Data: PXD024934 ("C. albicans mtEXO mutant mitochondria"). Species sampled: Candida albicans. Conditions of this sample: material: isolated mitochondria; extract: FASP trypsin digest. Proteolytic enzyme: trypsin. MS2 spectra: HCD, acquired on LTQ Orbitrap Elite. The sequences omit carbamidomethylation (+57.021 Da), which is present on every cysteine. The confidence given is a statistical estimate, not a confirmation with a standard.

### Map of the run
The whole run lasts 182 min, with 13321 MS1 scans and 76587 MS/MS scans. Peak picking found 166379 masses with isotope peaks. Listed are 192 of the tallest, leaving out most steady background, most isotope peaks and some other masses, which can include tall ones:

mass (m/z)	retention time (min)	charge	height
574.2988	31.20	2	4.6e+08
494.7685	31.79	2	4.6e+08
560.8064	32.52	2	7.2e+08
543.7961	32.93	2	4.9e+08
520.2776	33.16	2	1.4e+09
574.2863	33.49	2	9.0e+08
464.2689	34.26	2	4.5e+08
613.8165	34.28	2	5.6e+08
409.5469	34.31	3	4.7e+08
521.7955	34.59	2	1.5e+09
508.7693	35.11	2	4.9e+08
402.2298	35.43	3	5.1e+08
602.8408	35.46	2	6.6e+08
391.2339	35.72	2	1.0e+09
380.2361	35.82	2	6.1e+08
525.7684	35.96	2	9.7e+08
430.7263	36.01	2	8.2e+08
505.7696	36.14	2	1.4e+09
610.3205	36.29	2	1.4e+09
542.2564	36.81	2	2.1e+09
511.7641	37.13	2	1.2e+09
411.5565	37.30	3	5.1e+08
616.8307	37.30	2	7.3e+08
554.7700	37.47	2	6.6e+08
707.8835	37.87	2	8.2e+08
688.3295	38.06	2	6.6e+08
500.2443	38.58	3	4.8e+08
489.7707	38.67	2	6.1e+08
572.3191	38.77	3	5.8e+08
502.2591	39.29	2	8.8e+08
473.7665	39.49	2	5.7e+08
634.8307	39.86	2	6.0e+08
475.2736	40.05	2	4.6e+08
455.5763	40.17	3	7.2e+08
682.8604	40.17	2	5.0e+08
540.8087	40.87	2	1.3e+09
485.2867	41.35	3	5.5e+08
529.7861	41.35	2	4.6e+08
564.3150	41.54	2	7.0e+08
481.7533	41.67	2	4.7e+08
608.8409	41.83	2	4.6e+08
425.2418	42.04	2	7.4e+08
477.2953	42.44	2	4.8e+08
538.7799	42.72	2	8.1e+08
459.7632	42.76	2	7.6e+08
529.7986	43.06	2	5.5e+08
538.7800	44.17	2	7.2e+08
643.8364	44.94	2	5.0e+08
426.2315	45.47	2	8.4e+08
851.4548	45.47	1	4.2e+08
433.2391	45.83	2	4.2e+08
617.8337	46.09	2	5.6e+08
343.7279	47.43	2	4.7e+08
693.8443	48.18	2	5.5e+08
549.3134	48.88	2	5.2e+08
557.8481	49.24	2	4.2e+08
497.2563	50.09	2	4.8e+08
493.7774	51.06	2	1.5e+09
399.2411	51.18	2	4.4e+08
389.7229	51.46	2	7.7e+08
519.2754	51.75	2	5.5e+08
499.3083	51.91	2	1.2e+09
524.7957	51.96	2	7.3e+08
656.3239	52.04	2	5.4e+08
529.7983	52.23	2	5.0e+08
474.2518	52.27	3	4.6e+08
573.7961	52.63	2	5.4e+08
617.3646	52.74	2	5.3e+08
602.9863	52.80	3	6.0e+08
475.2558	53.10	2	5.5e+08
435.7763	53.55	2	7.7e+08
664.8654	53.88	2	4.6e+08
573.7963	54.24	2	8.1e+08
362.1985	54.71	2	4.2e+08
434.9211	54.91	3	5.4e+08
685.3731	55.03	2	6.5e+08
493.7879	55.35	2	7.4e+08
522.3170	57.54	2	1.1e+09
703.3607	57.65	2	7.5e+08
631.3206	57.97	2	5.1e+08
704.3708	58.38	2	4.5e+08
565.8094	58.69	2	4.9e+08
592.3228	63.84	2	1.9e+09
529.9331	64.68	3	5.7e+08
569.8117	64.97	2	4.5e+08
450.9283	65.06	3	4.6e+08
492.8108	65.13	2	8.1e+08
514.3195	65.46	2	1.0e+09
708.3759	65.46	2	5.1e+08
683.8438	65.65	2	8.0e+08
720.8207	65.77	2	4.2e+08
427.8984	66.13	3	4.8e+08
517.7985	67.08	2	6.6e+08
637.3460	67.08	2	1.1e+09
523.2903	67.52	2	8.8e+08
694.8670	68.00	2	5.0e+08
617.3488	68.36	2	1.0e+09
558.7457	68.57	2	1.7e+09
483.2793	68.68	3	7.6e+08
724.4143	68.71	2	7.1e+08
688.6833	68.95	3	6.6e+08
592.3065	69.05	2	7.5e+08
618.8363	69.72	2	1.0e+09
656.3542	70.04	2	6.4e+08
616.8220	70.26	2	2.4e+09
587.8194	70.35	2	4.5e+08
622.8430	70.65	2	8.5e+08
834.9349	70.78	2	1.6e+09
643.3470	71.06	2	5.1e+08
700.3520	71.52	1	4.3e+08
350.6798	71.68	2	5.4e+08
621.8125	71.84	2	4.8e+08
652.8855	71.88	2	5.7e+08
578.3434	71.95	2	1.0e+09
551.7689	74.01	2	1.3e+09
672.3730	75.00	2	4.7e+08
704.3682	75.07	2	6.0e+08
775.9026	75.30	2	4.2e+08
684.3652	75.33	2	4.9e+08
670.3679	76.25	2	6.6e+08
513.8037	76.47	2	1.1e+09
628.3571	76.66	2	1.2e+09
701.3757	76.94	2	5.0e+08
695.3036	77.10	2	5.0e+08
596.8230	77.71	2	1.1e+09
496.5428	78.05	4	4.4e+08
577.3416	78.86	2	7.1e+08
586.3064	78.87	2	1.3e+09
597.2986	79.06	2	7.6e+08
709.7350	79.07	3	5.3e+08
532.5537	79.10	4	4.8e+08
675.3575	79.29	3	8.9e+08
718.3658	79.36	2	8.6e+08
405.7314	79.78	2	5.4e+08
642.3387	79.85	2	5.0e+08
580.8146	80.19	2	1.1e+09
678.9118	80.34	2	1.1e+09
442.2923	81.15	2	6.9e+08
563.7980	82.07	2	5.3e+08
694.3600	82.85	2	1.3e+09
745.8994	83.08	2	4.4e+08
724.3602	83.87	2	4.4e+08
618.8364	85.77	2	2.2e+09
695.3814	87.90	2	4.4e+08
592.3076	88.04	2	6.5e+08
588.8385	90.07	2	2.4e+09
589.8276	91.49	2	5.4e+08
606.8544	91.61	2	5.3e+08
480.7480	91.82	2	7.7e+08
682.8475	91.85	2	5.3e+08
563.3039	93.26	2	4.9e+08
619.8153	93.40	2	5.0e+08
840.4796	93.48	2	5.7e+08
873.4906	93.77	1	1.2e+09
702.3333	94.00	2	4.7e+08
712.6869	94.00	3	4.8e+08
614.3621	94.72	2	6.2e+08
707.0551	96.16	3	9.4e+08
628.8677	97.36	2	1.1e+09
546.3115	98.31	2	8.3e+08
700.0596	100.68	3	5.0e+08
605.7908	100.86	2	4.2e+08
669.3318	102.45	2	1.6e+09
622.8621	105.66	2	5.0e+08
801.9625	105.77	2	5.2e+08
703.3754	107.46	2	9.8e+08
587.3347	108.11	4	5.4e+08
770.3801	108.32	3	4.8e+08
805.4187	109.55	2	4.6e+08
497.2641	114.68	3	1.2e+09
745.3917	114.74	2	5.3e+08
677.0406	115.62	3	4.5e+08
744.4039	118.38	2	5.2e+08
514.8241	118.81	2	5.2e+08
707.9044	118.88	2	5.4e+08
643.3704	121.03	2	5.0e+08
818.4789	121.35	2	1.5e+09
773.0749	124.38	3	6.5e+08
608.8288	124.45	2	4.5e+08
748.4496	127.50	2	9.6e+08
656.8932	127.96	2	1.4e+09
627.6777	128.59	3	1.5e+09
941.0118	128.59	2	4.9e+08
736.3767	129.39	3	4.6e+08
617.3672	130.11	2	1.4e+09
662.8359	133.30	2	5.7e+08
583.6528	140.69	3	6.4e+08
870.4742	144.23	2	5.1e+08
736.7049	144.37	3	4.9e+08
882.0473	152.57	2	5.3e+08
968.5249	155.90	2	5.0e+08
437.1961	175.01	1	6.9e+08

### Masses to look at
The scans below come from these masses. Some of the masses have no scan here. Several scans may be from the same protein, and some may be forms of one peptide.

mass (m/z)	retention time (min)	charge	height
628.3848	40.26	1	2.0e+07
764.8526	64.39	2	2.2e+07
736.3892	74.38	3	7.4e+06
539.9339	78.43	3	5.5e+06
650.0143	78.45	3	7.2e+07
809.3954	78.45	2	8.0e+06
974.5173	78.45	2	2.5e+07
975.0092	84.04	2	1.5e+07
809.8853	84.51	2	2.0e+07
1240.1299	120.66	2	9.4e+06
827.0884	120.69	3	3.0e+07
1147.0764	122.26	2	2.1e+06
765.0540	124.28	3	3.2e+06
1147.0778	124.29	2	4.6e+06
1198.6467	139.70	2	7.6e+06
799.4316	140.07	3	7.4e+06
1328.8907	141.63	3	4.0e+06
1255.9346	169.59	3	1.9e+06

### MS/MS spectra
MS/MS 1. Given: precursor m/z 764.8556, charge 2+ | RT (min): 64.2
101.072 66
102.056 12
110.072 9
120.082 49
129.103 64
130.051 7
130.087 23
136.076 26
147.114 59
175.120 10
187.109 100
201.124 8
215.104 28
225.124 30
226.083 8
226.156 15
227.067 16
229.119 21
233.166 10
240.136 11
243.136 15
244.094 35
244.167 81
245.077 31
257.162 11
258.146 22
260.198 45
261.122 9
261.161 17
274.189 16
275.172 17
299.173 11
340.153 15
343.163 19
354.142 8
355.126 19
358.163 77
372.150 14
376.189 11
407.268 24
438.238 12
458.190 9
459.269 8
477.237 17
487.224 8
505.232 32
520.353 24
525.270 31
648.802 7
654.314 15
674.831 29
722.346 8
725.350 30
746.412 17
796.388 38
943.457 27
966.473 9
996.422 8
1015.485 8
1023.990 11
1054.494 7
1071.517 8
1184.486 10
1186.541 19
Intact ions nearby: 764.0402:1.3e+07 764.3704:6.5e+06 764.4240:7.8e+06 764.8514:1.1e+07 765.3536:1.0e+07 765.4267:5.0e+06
Assigned peaks:
  147.114 y1
  275.172 y2
  438.238 y3
  525.270 y4
  654.314 y5
  725.350 y6
  796.388 y7
  943.457 y8
  1071.517 y9
  1186.541 y10
  215.104 b2
  343.163 b3
  458.190 b4
  129.103 y1-H2O
  130.087 y1-NH3
  257.162 y2-H2O
  258.146 y2-NH3
  1054.494 y9-NH3
  648.802 y11-H2O++
  187.109 a2
  372.150 int QDQ
  101.072 imm. Q
  102.056 imm. E
  120.082 imm. F
  136.076 imm. Y
Proposed peptides:
1. DVQDQFAAESYQK	99%
Protein: acetyl-CoA C-acyltransferase (FOX3, Q5AJ90)

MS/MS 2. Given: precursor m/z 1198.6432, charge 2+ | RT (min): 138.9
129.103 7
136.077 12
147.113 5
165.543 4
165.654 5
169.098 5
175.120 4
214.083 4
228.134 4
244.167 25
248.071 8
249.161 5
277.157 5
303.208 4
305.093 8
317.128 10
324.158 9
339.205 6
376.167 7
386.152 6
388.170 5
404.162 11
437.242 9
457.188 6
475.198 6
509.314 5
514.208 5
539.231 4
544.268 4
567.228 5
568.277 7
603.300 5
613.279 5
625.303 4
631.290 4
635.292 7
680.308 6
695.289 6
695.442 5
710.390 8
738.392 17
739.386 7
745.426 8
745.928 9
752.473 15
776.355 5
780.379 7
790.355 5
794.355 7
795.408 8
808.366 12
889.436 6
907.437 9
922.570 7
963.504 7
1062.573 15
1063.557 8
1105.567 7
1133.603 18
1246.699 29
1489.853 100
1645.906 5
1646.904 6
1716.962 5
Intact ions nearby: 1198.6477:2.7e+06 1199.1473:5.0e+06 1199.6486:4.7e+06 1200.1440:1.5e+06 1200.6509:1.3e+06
Assigned peaks:
  147.113 y1
  244.167 y2
  695.442 y7
  752.473 y8
  922.570 y10
  1489.853 y15
  745.426 y15++
  1645.906 y17
  1716.962 y18
  277.157 b2
  680.308 b6
  808.366 b8
  907.437 b9
  129.103 y1-H2O
  790.355 b8-H2O
  889.436 b9-H2O
  249.161 a2
  169.098 int PA
  228.134 int GVA
  248.071 int SC
  305.093 int SCG
  317.128 int CGV
  324.158 int PPE
  339.205 int IGPA
  404.162 int SCGV
  437.242 int PPEI
  568.277 int PPEIM
  625.303 int PPEIMG
  136.077 imm. Y
  745.928 y15++ 13C
  1646.904 y17 13C
Proposed peptides:
1. YISCGVAGVPPEIMGIGPAVAIPK	90%
Protein: acetyl-CoA C-acyltransferase (FOX3, Q5AJ90)

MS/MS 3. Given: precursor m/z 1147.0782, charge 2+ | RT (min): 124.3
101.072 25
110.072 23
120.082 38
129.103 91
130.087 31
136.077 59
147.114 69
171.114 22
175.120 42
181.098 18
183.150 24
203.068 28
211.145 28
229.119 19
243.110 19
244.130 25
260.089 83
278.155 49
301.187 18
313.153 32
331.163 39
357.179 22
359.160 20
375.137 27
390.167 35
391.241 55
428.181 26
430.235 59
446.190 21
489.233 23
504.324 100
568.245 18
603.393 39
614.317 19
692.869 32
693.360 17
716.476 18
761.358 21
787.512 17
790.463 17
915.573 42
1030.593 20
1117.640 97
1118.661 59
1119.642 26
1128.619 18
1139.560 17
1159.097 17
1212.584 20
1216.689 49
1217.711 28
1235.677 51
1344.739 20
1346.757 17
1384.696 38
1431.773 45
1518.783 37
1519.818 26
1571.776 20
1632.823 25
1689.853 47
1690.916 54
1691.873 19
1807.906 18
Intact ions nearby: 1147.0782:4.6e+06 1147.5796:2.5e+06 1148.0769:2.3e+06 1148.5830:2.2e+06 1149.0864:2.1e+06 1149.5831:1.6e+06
Assigned peaks:
  147.114 y1
  278.155 y2
  391.241 y3
  504.324 y4
  603.393 y5
  716.476 y6
  787.512 y7
  915.573 y9
  1030.593 y10
  1117.640 y11
  1216.689 y12
  1344.739 y13
  1431.773 y14
  203.068 b2
  260.089 b3
  359.160 b4
  446.190 b5
  129.103 y1-H2O
  130.087 y1-NH3
  428.181 b5-H2O
  331.163 a4
  243.110 int AGN
  244.130 int GVS
  101.072 imm. Q
Proposed peptides:
1. SDGVSSAGNSSQVSDGAALVLLMK	99%
Protein: acetyl-CoA C-acyltransferase (FOX3, Q5AJ90)

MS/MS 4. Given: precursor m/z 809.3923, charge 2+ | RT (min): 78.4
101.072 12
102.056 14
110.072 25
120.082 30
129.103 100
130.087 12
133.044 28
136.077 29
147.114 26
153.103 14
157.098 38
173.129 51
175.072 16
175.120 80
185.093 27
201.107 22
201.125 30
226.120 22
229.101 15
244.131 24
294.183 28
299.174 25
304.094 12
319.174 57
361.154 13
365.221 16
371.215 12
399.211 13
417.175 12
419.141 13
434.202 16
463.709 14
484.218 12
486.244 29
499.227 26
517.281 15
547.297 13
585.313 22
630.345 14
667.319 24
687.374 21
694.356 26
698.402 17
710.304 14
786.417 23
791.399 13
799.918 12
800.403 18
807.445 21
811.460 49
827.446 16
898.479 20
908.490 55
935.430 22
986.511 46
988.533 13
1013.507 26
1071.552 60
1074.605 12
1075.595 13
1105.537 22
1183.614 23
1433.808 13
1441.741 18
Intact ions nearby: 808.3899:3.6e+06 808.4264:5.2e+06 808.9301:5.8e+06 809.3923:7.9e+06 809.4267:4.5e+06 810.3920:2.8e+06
Assigned peaks:
  147.114 y1
  935.430 y8
  1105.537 y10
  667.319 y12++
  129.103 y1-H2O
  130.087 y1-NH3
  201.125 y2-NH3
  361.154 y3-NH3
  102.056 imm. E
  133.044 imm. C(cam)
Proposed peptides:
1. NGIPMGITNENVCAK	90%
Protein: acetyl-CoA C-acyltransferase (FOX3, Q5AJ90)

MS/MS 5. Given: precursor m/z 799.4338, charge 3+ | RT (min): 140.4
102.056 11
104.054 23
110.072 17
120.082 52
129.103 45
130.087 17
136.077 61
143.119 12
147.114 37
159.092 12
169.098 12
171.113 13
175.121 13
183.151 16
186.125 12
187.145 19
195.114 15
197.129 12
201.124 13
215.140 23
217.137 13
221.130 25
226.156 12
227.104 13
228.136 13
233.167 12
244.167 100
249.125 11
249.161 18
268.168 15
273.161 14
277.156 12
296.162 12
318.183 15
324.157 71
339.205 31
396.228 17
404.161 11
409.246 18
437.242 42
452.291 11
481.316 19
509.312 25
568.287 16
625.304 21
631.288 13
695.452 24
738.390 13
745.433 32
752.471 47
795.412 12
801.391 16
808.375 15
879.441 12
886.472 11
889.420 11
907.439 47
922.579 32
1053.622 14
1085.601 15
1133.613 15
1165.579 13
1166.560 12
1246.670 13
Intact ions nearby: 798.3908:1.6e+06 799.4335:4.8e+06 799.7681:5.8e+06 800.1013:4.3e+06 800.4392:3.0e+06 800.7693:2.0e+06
The same neutral mass as scan 2, in a different charge state. Recurring here: scan 2's b8, b9, y1, y2, y7, y8, y10 and y15++.
Assigned peaks:
  147.114 y1
  244.167 y2
  695.452 y7
  752.471 y8
  922.579 y10
  1053.622 y11
  745.433 y15++
  277.156 b2
  808.375 b8
  907.439 b9
  129.103 y1-H2O
  130.087 y1-NH3
  226.156 y2-H2O
  249.161 a2
  879.441 a9
  228.136 int GVA
  268.168 int IGP
  324.157 int PPE
  339.205 int IGPA
  404.161 int SCGV
  437.242 int PPEI
  452.291 int PAVAI
  568.287 int PPEIM
  625.304 int PPEIMG
  102.056 imm. E
  104.054 imm. M
  136.077 imm. Y
Proposed peptides:
1. YISCGVAGVPPEIMGIGPAVAIPK	90%
Protein: acetyl-CoA C-acyltransferase (FOX3, Q5AJ90)

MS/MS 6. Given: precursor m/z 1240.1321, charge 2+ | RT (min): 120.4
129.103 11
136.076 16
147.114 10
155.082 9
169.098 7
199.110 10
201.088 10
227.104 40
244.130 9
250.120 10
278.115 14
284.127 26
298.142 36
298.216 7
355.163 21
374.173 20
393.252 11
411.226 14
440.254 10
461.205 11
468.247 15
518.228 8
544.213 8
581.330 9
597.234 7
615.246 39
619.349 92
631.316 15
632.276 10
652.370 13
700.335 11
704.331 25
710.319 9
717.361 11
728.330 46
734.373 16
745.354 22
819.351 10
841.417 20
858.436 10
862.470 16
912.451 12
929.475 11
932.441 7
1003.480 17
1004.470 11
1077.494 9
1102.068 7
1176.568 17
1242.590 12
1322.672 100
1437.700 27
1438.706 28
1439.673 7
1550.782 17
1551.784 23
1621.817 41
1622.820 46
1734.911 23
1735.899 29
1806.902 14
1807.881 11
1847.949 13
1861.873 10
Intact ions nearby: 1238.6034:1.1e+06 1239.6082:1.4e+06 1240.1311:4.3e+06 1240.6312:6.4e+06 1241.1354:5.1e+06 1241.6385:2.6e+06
Assigned peaks:
  147.114 y1
  393.252 y3
  619.349 y5
  734.373 y6
  862.470 y7
  1322.672 y11
  1437.700 y12
  1550.782 y13
  1621.817 y14
  1734.911 y15
  278.115 b2
  632.276 b6
  745.354 b7
  858.436 b8
  929.475 b9
  129.103 y1-H2O
  544.213 b5-NH3
  615.246 b6-NH3
  728.330 b7-NH3
  841.417 b8-NH3
  912.451 b9-NH3
  250.120 a2
  717.361 a7
  155.082 int GP
  169.098 int PA
  199.110 int PE-CO
  201.088 int EA
  227.104 int PE
  244.130 int KD
  284.127 int GPE
  298.142 int PEA
  298.216 int ALI
  355.163 int GPEA
  374.173 int PEF
  411.226 int PEAL
  461.205 int PAYE
  704.331 int PAYEKD
  136.076 imm. Y
  1438.706 y12 13C
  1551.784 y13 13C
  1622.820 y14 13C
Proposed peptides:
1. NYGPEALIAIDPAYEKDPEFVK	99%
Protein: acetyl-CoA C-acyltransferase (FOX3, Q5AJ90)

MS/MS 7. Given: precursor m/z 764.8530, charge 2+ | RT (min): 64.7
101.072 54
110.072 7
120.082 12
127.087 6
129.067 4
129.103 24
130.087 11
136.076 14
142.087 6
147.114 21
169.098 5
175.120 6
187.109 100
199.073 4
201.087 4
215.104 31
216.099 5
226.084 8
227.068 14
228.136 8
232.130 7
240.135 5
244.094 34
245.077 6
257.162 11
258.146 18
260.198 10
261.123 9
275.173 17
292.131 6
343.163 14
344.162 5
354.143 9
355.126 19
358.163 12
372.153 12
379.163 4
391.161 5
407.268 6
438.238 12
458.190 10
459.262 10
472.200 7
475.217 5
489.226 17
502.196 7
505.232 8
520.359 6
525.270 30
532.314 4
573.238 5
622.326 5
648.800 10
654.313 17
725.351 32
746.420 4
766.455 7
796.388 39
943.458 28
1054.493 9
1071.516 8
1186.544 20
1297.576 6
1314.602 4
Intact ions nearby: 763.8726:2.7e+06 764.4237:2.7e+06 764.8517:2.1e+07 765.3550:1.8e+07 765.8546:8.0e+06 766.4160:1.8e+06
The same precursor as scan 1. Recurring here: that scan's y3, y4, y5, y6, y7, y8, y9 and y10.
Assigned peaks:
  147.114 y1
  275.173 y2
  438.238 y3
  525.270 y4
  654.313 y5
  725.351 y6
  796.388 y7
  943.458 y8
  1071.516 y9
  1186.544 y10
  1314.602 y11
  215.104 b2
  343.163 b3
  458.190 b4
  129.103 y1-H2O
  130.087 y1-NH3
  257.162 y2-H2O
  258.146 y2-NH3
  1054.493 y9-NH3
  1297.576 y11-NH3
  648.800 y11-H2O++
  187.109 a2
  201.087 int AE
  216.099 int QD-CO
  228.136 int VQ
  244.094 int QD
  292.131 int YQ
  372.153 int QDQ
  379.163 int SYQ
  391.161 int DQF
  101.072 imm. Q
  120.082 imm. F
  136.076 imm. Y
Proposed peptides:
1. DVQDQFAAESYQK	99%
Protein: acetyl-CoA C-acyltransferase (FOX3, Q5AJ90)

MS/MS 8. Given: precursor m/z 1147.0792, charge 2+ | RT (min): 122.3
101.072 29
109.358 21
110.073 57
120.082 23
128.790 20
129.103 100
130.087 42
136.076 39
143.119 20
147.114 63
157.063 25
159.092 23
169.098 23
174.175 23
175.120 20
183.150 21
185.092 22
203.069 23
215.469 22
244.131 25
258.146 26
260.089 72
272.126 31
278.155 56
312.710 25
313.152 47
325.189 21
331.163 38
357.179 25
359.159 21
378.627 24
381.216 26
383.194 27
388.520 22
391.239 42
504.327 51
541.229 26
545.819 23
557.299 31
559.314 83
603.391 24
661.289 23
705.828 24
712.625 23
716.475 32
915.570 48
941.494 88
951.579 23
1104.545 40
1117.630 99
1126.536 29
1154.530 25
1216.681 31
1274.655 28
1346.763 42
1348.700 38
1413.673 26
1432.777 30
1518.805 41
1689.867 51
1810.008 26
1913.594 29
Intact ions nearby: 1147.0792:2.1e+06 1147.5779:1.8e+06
The same precursor as scan 3, but 2 min earlier. Shared peaks include that scan's y2, y3, y4, y5, y6, y9, y11 and y12.
Assigned peaks:
  147.114 y1
  278.155 y2
  391.239 y3
  504.327 y4
  603.391 y5
  716.475 y6
  915.570 y9
  1117.630 y11
  1216.681 y12
  1518.805 y15
  1689.867 y17
  203.069 b2
  260.089 b3
  359.159 b4
  661.289 b8
  129.103 y1-H2O
  130.087 y1-NH3
  331.163 a4
  244.131 int GVS
  272.126 int DGV
  101.072 imm. Q
Proposed peptides:
1. SDGVSSAGNSSQVSDGAALVLLMK	99%
Protein: acetyl-CoA C-acyltransferase (FOX3, Q5AJ90)

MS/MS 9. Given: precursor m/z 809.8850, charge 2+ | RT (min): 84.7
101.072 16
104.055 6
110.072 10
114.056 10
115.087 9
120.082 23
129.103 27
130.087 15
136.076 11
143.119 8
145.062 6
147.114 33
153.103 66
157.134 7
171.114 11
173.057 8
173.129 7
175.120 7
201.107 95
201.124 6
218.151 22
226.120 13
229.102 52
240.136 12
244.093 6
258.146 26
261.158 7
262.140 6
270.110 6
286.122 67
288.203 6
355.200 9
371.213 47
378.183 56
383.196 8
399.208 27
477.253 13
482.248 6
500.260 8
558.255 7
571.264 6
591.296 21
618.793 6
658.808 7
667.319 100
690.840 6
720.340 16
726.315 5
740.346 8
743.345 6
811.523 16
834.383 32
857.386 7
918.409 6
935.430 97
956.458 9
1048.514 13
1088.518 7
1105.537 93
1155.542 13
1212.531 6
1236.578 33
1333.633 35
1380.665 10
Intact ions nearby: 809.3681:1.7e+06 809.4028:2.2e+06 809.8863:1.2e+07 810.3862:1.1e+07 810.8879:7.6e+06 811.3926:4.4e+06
Relative to scan 4, this peptide measures about 0.99 Da heavier. Shared peaks include that scan's y1, y8, y10 and y12++.
Assigned peaks:
  147.114 y1
  218.151 y2
  378.183 y3
  477.253 y4
  591.296 y5
  720.340 y6
  834.383 y7
  935.430 y8
  1048.514 y9
  1105.537 y10
  1236.578 y11
  618.793 y11++
  1333.633 y12
  667.319 y12++
  173.057 b2
  383.196 b4
  129.103 y1-H2O
  130.087 y1-NH3
  201.124 y2-NH3
  918.409 y8-NH3
  1088.518 y10-NH3
  658.808 y12-NH3++
  145.062 a2
  258.146 a3
  355.200 a4
  143.119 int GI-CO
  171.114 int GI
  201.107 int PM-CO
  229.102 int PM
  244.093 int NE
  286.122 int PMG
  399.208 int GIPM
  500.260 int PMGIT
  104.055 imm. M
Proposed peptides:
1. N(deam)GIPMGITNENVCAK	98%
Protein: acetyl-CoA C-acyltransferase (FOX3, Q5AJ90)

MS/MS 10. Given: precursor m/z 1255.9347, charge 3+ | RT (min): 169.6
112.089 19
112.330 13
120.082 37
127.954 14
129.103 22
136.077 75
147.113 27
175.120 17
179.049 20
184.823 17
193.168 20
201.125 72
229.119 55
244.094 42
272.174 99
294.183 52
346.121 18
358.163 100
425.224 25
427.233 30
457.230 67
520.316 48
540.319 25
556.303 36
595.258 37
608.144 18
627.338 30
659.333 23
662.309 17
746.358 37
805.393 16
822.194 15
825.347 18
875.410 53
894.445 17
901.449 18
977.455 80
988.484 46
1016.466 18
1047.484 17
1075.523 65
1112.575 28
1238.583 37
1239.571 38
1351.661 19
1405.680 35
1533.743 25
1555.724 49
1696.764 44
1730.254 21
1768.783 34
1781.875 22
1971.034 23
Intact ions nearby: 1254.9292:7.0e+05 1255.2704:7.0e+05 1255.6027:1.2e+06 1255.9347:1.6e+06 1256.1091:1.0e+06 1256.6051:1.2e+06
Assigned peaks:
  175.120 y1
  272.174 y2
  659.333 y5
  746.358 y6
  875.410 y7
  988.484 y8
  1075.523 y9
  1238.583 y10
  1351.661 y11
  1696.764 y14
  901.449 b9
  457.230 int DIDI
  120.082 imm. F
  136.077 imm. Y
Proposed peptides:
1. QTGLSVSDIDIYEINEAFAGQCLYSIESCNIPR with an M+3 precursor	85%
Protein: acetyl-CoA C-acyltransferase (FOX3, Q5AJ90)

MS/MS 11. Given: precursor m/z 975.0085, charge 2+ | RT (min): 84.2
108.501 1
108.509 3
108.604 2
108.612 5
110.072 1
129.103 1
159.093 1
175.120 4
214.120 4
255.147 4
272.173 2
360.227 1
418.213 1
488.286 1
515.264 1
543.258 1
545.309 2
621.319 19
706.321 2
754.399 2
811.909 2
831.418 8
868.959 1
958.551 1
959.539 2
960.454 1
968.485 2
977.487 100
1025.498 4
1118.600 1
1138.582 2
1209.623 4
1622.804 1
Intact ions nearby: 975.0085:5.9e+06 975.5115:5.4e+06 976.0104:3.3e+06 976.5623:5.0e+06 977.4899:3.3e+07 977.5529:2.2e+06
Assigned peaks:
  175.120 y1
  831.418 y8
  968.485 y9
  1025.498 y10
  1138.582 y11
  1209.623 y12
  754.399 y16++
  1622.804 y17
  811.909 y17++
  214.120 b2
  1118.600 b12
  110.072 imm. H
Proposed peptides:
1. VNLN(deam)GGAIALGHPLGCTGAR	90%
Protein: acetyl-CoA C-acyltransferase (FOX3, Q5AJ90)

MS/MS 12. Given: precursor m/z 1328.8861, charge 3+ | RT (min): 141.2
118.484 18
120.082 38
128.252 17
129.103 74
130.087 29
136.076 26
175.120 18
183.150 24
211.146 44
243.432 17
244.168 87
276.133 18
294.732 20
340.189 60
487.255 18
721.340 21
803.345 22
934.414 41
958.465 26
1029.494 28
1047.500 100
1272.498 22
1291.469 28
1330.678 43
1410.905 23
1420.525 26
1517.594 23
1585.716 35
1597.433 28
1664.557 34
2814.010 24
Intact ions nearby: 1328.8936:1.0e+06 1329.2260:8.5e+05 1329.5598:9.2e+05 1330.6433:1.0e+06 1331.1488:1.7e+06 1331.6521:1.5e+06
Assigned peaks:
  244.168 y2
  803.345 y7
  1291.469 y11
  1420.525 y12
  934.414 b8
  1047.500 b9
  129.103 y1-H2O
  130.087 y1-NH3
  1029.494 b9-H2O
  340.189 int PIE
  120.082 imm. F
Proposed peptides:
1. EGKFDDEILPIEVFQEDEDAEDEDEDEDEDAEPK with an M+1 precursor	40%
2. EGKFDDEILPIEVFQ(deam)EDEDAEDEDEDEDEDAEPK	20%
A deamidated peptide is hard to tell from a heavier isotope of the unmodified one.
Protein: acetyl-CoA C-acyltransferase (FOX3, Q5AJ90), if the peptide is right

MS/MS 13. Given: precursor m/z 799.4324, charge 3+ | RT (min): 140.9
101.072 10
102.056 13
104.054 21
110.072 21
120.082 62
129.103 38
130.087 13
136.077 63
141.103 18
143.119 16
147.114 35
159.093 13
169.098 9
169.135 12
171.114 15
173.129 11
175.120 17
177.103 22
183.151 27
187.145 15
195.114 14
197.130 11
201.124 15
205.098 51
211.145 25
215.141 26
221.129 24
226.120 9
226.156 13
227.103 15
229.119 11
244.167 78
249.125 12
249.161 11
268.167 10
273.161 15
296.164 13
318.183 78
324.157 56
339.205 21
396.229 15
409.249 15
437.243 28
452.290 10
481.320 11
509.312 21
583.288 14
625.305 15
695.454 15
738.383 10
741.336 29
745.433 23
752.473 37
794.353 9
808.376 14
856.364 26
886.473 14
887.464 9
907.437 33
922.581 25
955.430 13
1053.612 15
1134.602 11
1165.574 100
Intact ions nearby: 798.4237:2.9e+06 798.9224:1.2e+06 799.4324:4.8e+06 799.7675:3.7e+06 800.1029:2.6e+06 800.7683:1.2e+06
The same neutral mass as scan 2, at another charge, but 2 min later. Shared peaks include that scan's b8, b9, y1, y2, y7, y8, y10 and y15++.
Assigned peaks:
  147.114 y1
  244.167 y2
  695.454 y7
  752.473 y8
  922.581 y10
  1053.612 y11
  745.433 y15++
  808.376 b8
  907.437 b9
  129.103 y1-H2O
  130.087 y1-NH3
  226.156 y2-H2O
  249.161 a2
  226.120 int GPA
  268.167 int IGP
  324.157 int PPE
  339.205 int IGPA
  437.243 int PPEI
  452.290 int PAVAI
  625.305 int PPEIMG
  102.056 imm. E
  104.054 imm. M
  136.077 imm. Y
Proposed peptides:
1. YISCGVAGVPPEIMGIGPAVAIPK	90%
Protein: acetyl-CoA C-acyltransferase (FOX3, Q5AJ90)

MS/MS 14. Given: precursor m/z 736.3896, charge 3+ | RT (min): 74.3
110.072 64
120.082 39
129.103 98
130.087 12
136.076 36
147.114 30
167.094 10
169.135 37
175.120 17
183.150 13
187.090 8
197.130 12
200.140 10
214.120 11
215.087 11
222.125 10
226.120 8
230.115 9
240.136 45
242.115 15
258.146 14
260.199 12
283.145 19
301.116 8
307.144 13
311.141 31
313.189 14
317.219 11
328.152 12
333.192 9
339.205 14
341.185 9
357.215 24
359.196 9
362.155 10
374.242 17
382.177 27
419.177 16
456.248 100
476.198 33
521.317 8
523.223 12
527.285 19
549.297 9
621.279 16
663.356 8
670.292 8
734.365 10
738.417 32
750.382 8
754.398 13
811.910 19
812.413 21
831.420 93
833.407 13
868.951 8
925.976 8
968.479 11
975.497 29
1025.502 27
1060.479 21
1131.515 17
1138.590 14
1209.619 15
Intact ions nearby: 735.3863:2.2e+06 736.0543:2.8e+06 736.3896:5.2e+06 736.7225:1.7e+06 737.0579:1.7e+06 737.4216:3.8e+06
Assigned peaks:
  175.120 y1
  621.279 y6
  311.141 y6++
  734.365 y7
  831.420 y8
  968.479 y9
  1025.502 y10
  1138.590 y11
  1209.619 y12
  754.398 y16++
  811.910 y17++
  258.146 b2
  357.215 b3
  240.136 b2-H2O
  339.205 b3-H2O
  341.185 b6-H2O++
  230.115 int TGA
  301.116 int N(deam)GGA
  313.189 int GAIA
  110.072 imm. H
  812.413 y17++ 13C
Proposed peptides:
1. EKVNLN(deam)GGAIALGHPLGCTGAR with an M+1 precursor	90%
Protein: acetyl-CoA C-acyltransferase (FOX3, Q5AJ90)

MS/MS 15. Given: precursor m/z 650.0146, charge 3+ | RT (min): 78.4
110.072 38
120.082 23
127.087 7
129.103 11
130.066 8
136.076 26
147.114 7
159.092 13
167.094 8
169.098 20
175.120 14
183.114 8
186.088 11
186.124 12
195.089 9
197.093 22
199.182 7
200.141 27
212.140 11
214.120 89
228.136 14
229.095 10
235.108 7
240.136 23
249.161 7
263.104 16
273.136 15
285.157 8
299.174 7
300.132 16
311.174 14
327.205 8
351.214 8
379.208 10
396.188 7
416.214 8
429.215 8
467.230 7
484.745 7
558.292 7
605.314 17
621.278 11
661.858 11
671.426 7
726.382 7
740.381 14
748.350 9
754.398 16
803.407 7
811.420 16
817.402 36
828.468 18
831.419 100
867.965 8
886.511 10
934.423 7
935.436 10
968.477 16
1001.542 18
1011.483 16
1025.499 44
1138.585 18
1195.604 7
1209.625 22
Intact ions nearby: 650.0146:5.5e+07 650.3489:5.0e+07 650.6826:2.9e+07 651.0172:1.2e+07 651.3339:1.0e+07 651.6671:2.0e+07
Against scan 11, the neutral mass is about 0.98 Da lighter. Shared peaks include that scan's b2, y1, y8, y9, y10, y11, y12 and y16++. Moved by the same mass, divided by the ion's charge: scan 11's y17++ to 811.420.
Assigned peaks:
  175.120 y1
  621.278 y6
  831.419 y8
  416.214 y8++
  968.477 y9
  484.745 y9++
  1025.499 y10
  1138.585 y11
  1209.625 y12
  605.314 y12++
  661.858 y13++
  754.398 y16++
  811.420 y17++
  867.965 y18++
  214.120 b2
  327.205 b3
  197.093 b2-NH3
  186.124 a2
  167.094 int GH-CO
  186.088 int GGA
  195.089 int GH
  200.141 int NL-CO
  228.136 int NL
  229.095 int NGG
  285.157 int LNG
  299.174 int GGAI
  300.132 int NGGA
  379.208 int ALGH
  110.072 imm. H
Proposed peptides:
1. VNLNGGAIALGHPLGCTGAR	99%
Protein: acetyl-CoA C-acyltransferase (FOX3, Q5AJ90)

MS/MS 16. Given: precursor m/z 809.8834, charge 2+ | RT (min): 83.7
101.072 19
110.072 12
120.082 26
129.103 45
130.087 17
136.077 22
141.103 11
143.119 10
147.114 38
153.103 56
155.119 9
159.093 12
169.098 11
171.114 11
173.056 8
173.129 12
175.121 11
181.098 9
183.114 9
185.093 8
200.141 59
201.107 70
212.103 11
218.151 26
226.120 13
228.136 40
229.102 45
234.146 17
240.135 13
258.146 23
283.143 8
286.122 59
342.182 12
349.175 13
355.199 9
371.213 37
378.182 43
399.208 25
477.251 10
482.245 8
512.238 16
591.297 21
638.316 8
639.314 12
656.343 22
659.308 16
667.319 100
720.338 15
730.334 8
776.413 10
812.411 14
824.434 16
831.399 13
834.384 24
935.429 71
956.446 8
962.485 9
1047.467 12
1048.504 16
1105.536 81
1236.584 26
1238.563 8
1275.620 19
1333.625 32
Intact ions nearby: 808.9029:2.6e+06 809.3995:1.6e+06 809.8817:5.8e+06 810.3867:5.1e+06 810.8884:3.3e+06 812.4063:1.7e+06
Same precursor as scan 9. Shared peaks include scan 9's y5, y6, y7, y8, y10, y11, y12 and y12++.
Assigned peaks:
  147.114 y1
  218.151 y2
  378.182 y3
  477.251 y4
  591.297 y5
  720.338 y6
  834.384 y7
  935.429 y8
  1105.536 y10
  1236.584 y11
  1333.625 y12
  667.319 y12++
  173.056 b2
  129.103 y1-H2O
  130.087 y1-NH3
  200.141 y2-H2O
  258.146 a3
  286.122 int PMG
  399.208 int GIPM
Proposed peptides:
1. N(deam)GIPMGITNENVCAK	98%
Protein: acetyl-CoA C-acyltransferase (FOX3, Q5AJ90)

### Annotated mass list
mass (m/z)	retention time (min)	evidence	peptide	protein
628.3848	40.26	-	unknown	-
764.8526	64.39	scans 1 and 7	DVQDQFAAESYQK	FOX3
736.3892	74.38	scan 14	EKVNLN(deam)GGAIALGHPLGCTGAR with an M+1 precursor	FOX3
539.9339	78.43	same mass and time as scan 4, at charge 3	NGIPMGITNENVCAK	FOX3
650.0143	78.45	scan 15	VNLNGGAIALGHPLGCTGAR	FOX3
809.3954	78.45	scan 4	NGIPMGITNENVCAK	FOX3
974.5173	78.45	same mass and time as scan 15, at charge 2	VNLNGGAIALGHPLGCTGAR	FOX3
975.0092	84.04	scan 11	VNLN(deam)GGAIALGHPLGCTGAR	FOX3
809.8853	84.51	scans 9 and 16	N(deam)GIPMGITNENVCAK	FOX3
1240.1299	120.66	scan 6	NYGPEALIAIDPAYEKDPEFVK	FOX3
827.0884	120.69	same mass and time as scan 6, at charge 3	NYGPEALIAIDPAYEKDPEFVK	FOX3
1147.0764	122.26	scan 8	SDGVSSAGNSSQVSDGAALVLLMK	FOX3
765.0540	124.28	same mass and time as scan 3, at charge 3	SDGVSSAGNSSQVSDGAALVLLMK	FOX3
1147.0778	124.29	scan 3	SDGVSSAGNSSQVSDGAALVLLMK	FOX3
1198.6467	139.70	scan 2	YISCGVAGVPPEIMGIGPAVAIPK	FOX3
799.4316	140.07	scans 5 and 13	YISCGVAGVPPEIMGIGPAVAIPK	FOX3
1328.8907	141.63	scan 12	EGKFDDEILPIEVFQEDEDAEDEDEDEDEDAEPK with an M+1 precursor (only a guess)	FOX3, if the peptide is right
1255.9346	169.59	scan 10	QTGLSVSDIDIYEINEAFAGQCLYSIESCNIPR with an M+3 precursor	FOX3

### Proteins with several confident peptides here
- Scans 1, 2, 3, 4, 5, 6, 7, 8, 9, 10, 11, 13, 14, 15 and 16: 8 peptides of acetyl-CoA C-acyltransferase (FOX3, Q5AJ90). These scans cover residues 133-169, 175-187, 257-280, 295-318 and 322-376 of its 410 residues. Scan 12 may belong here too.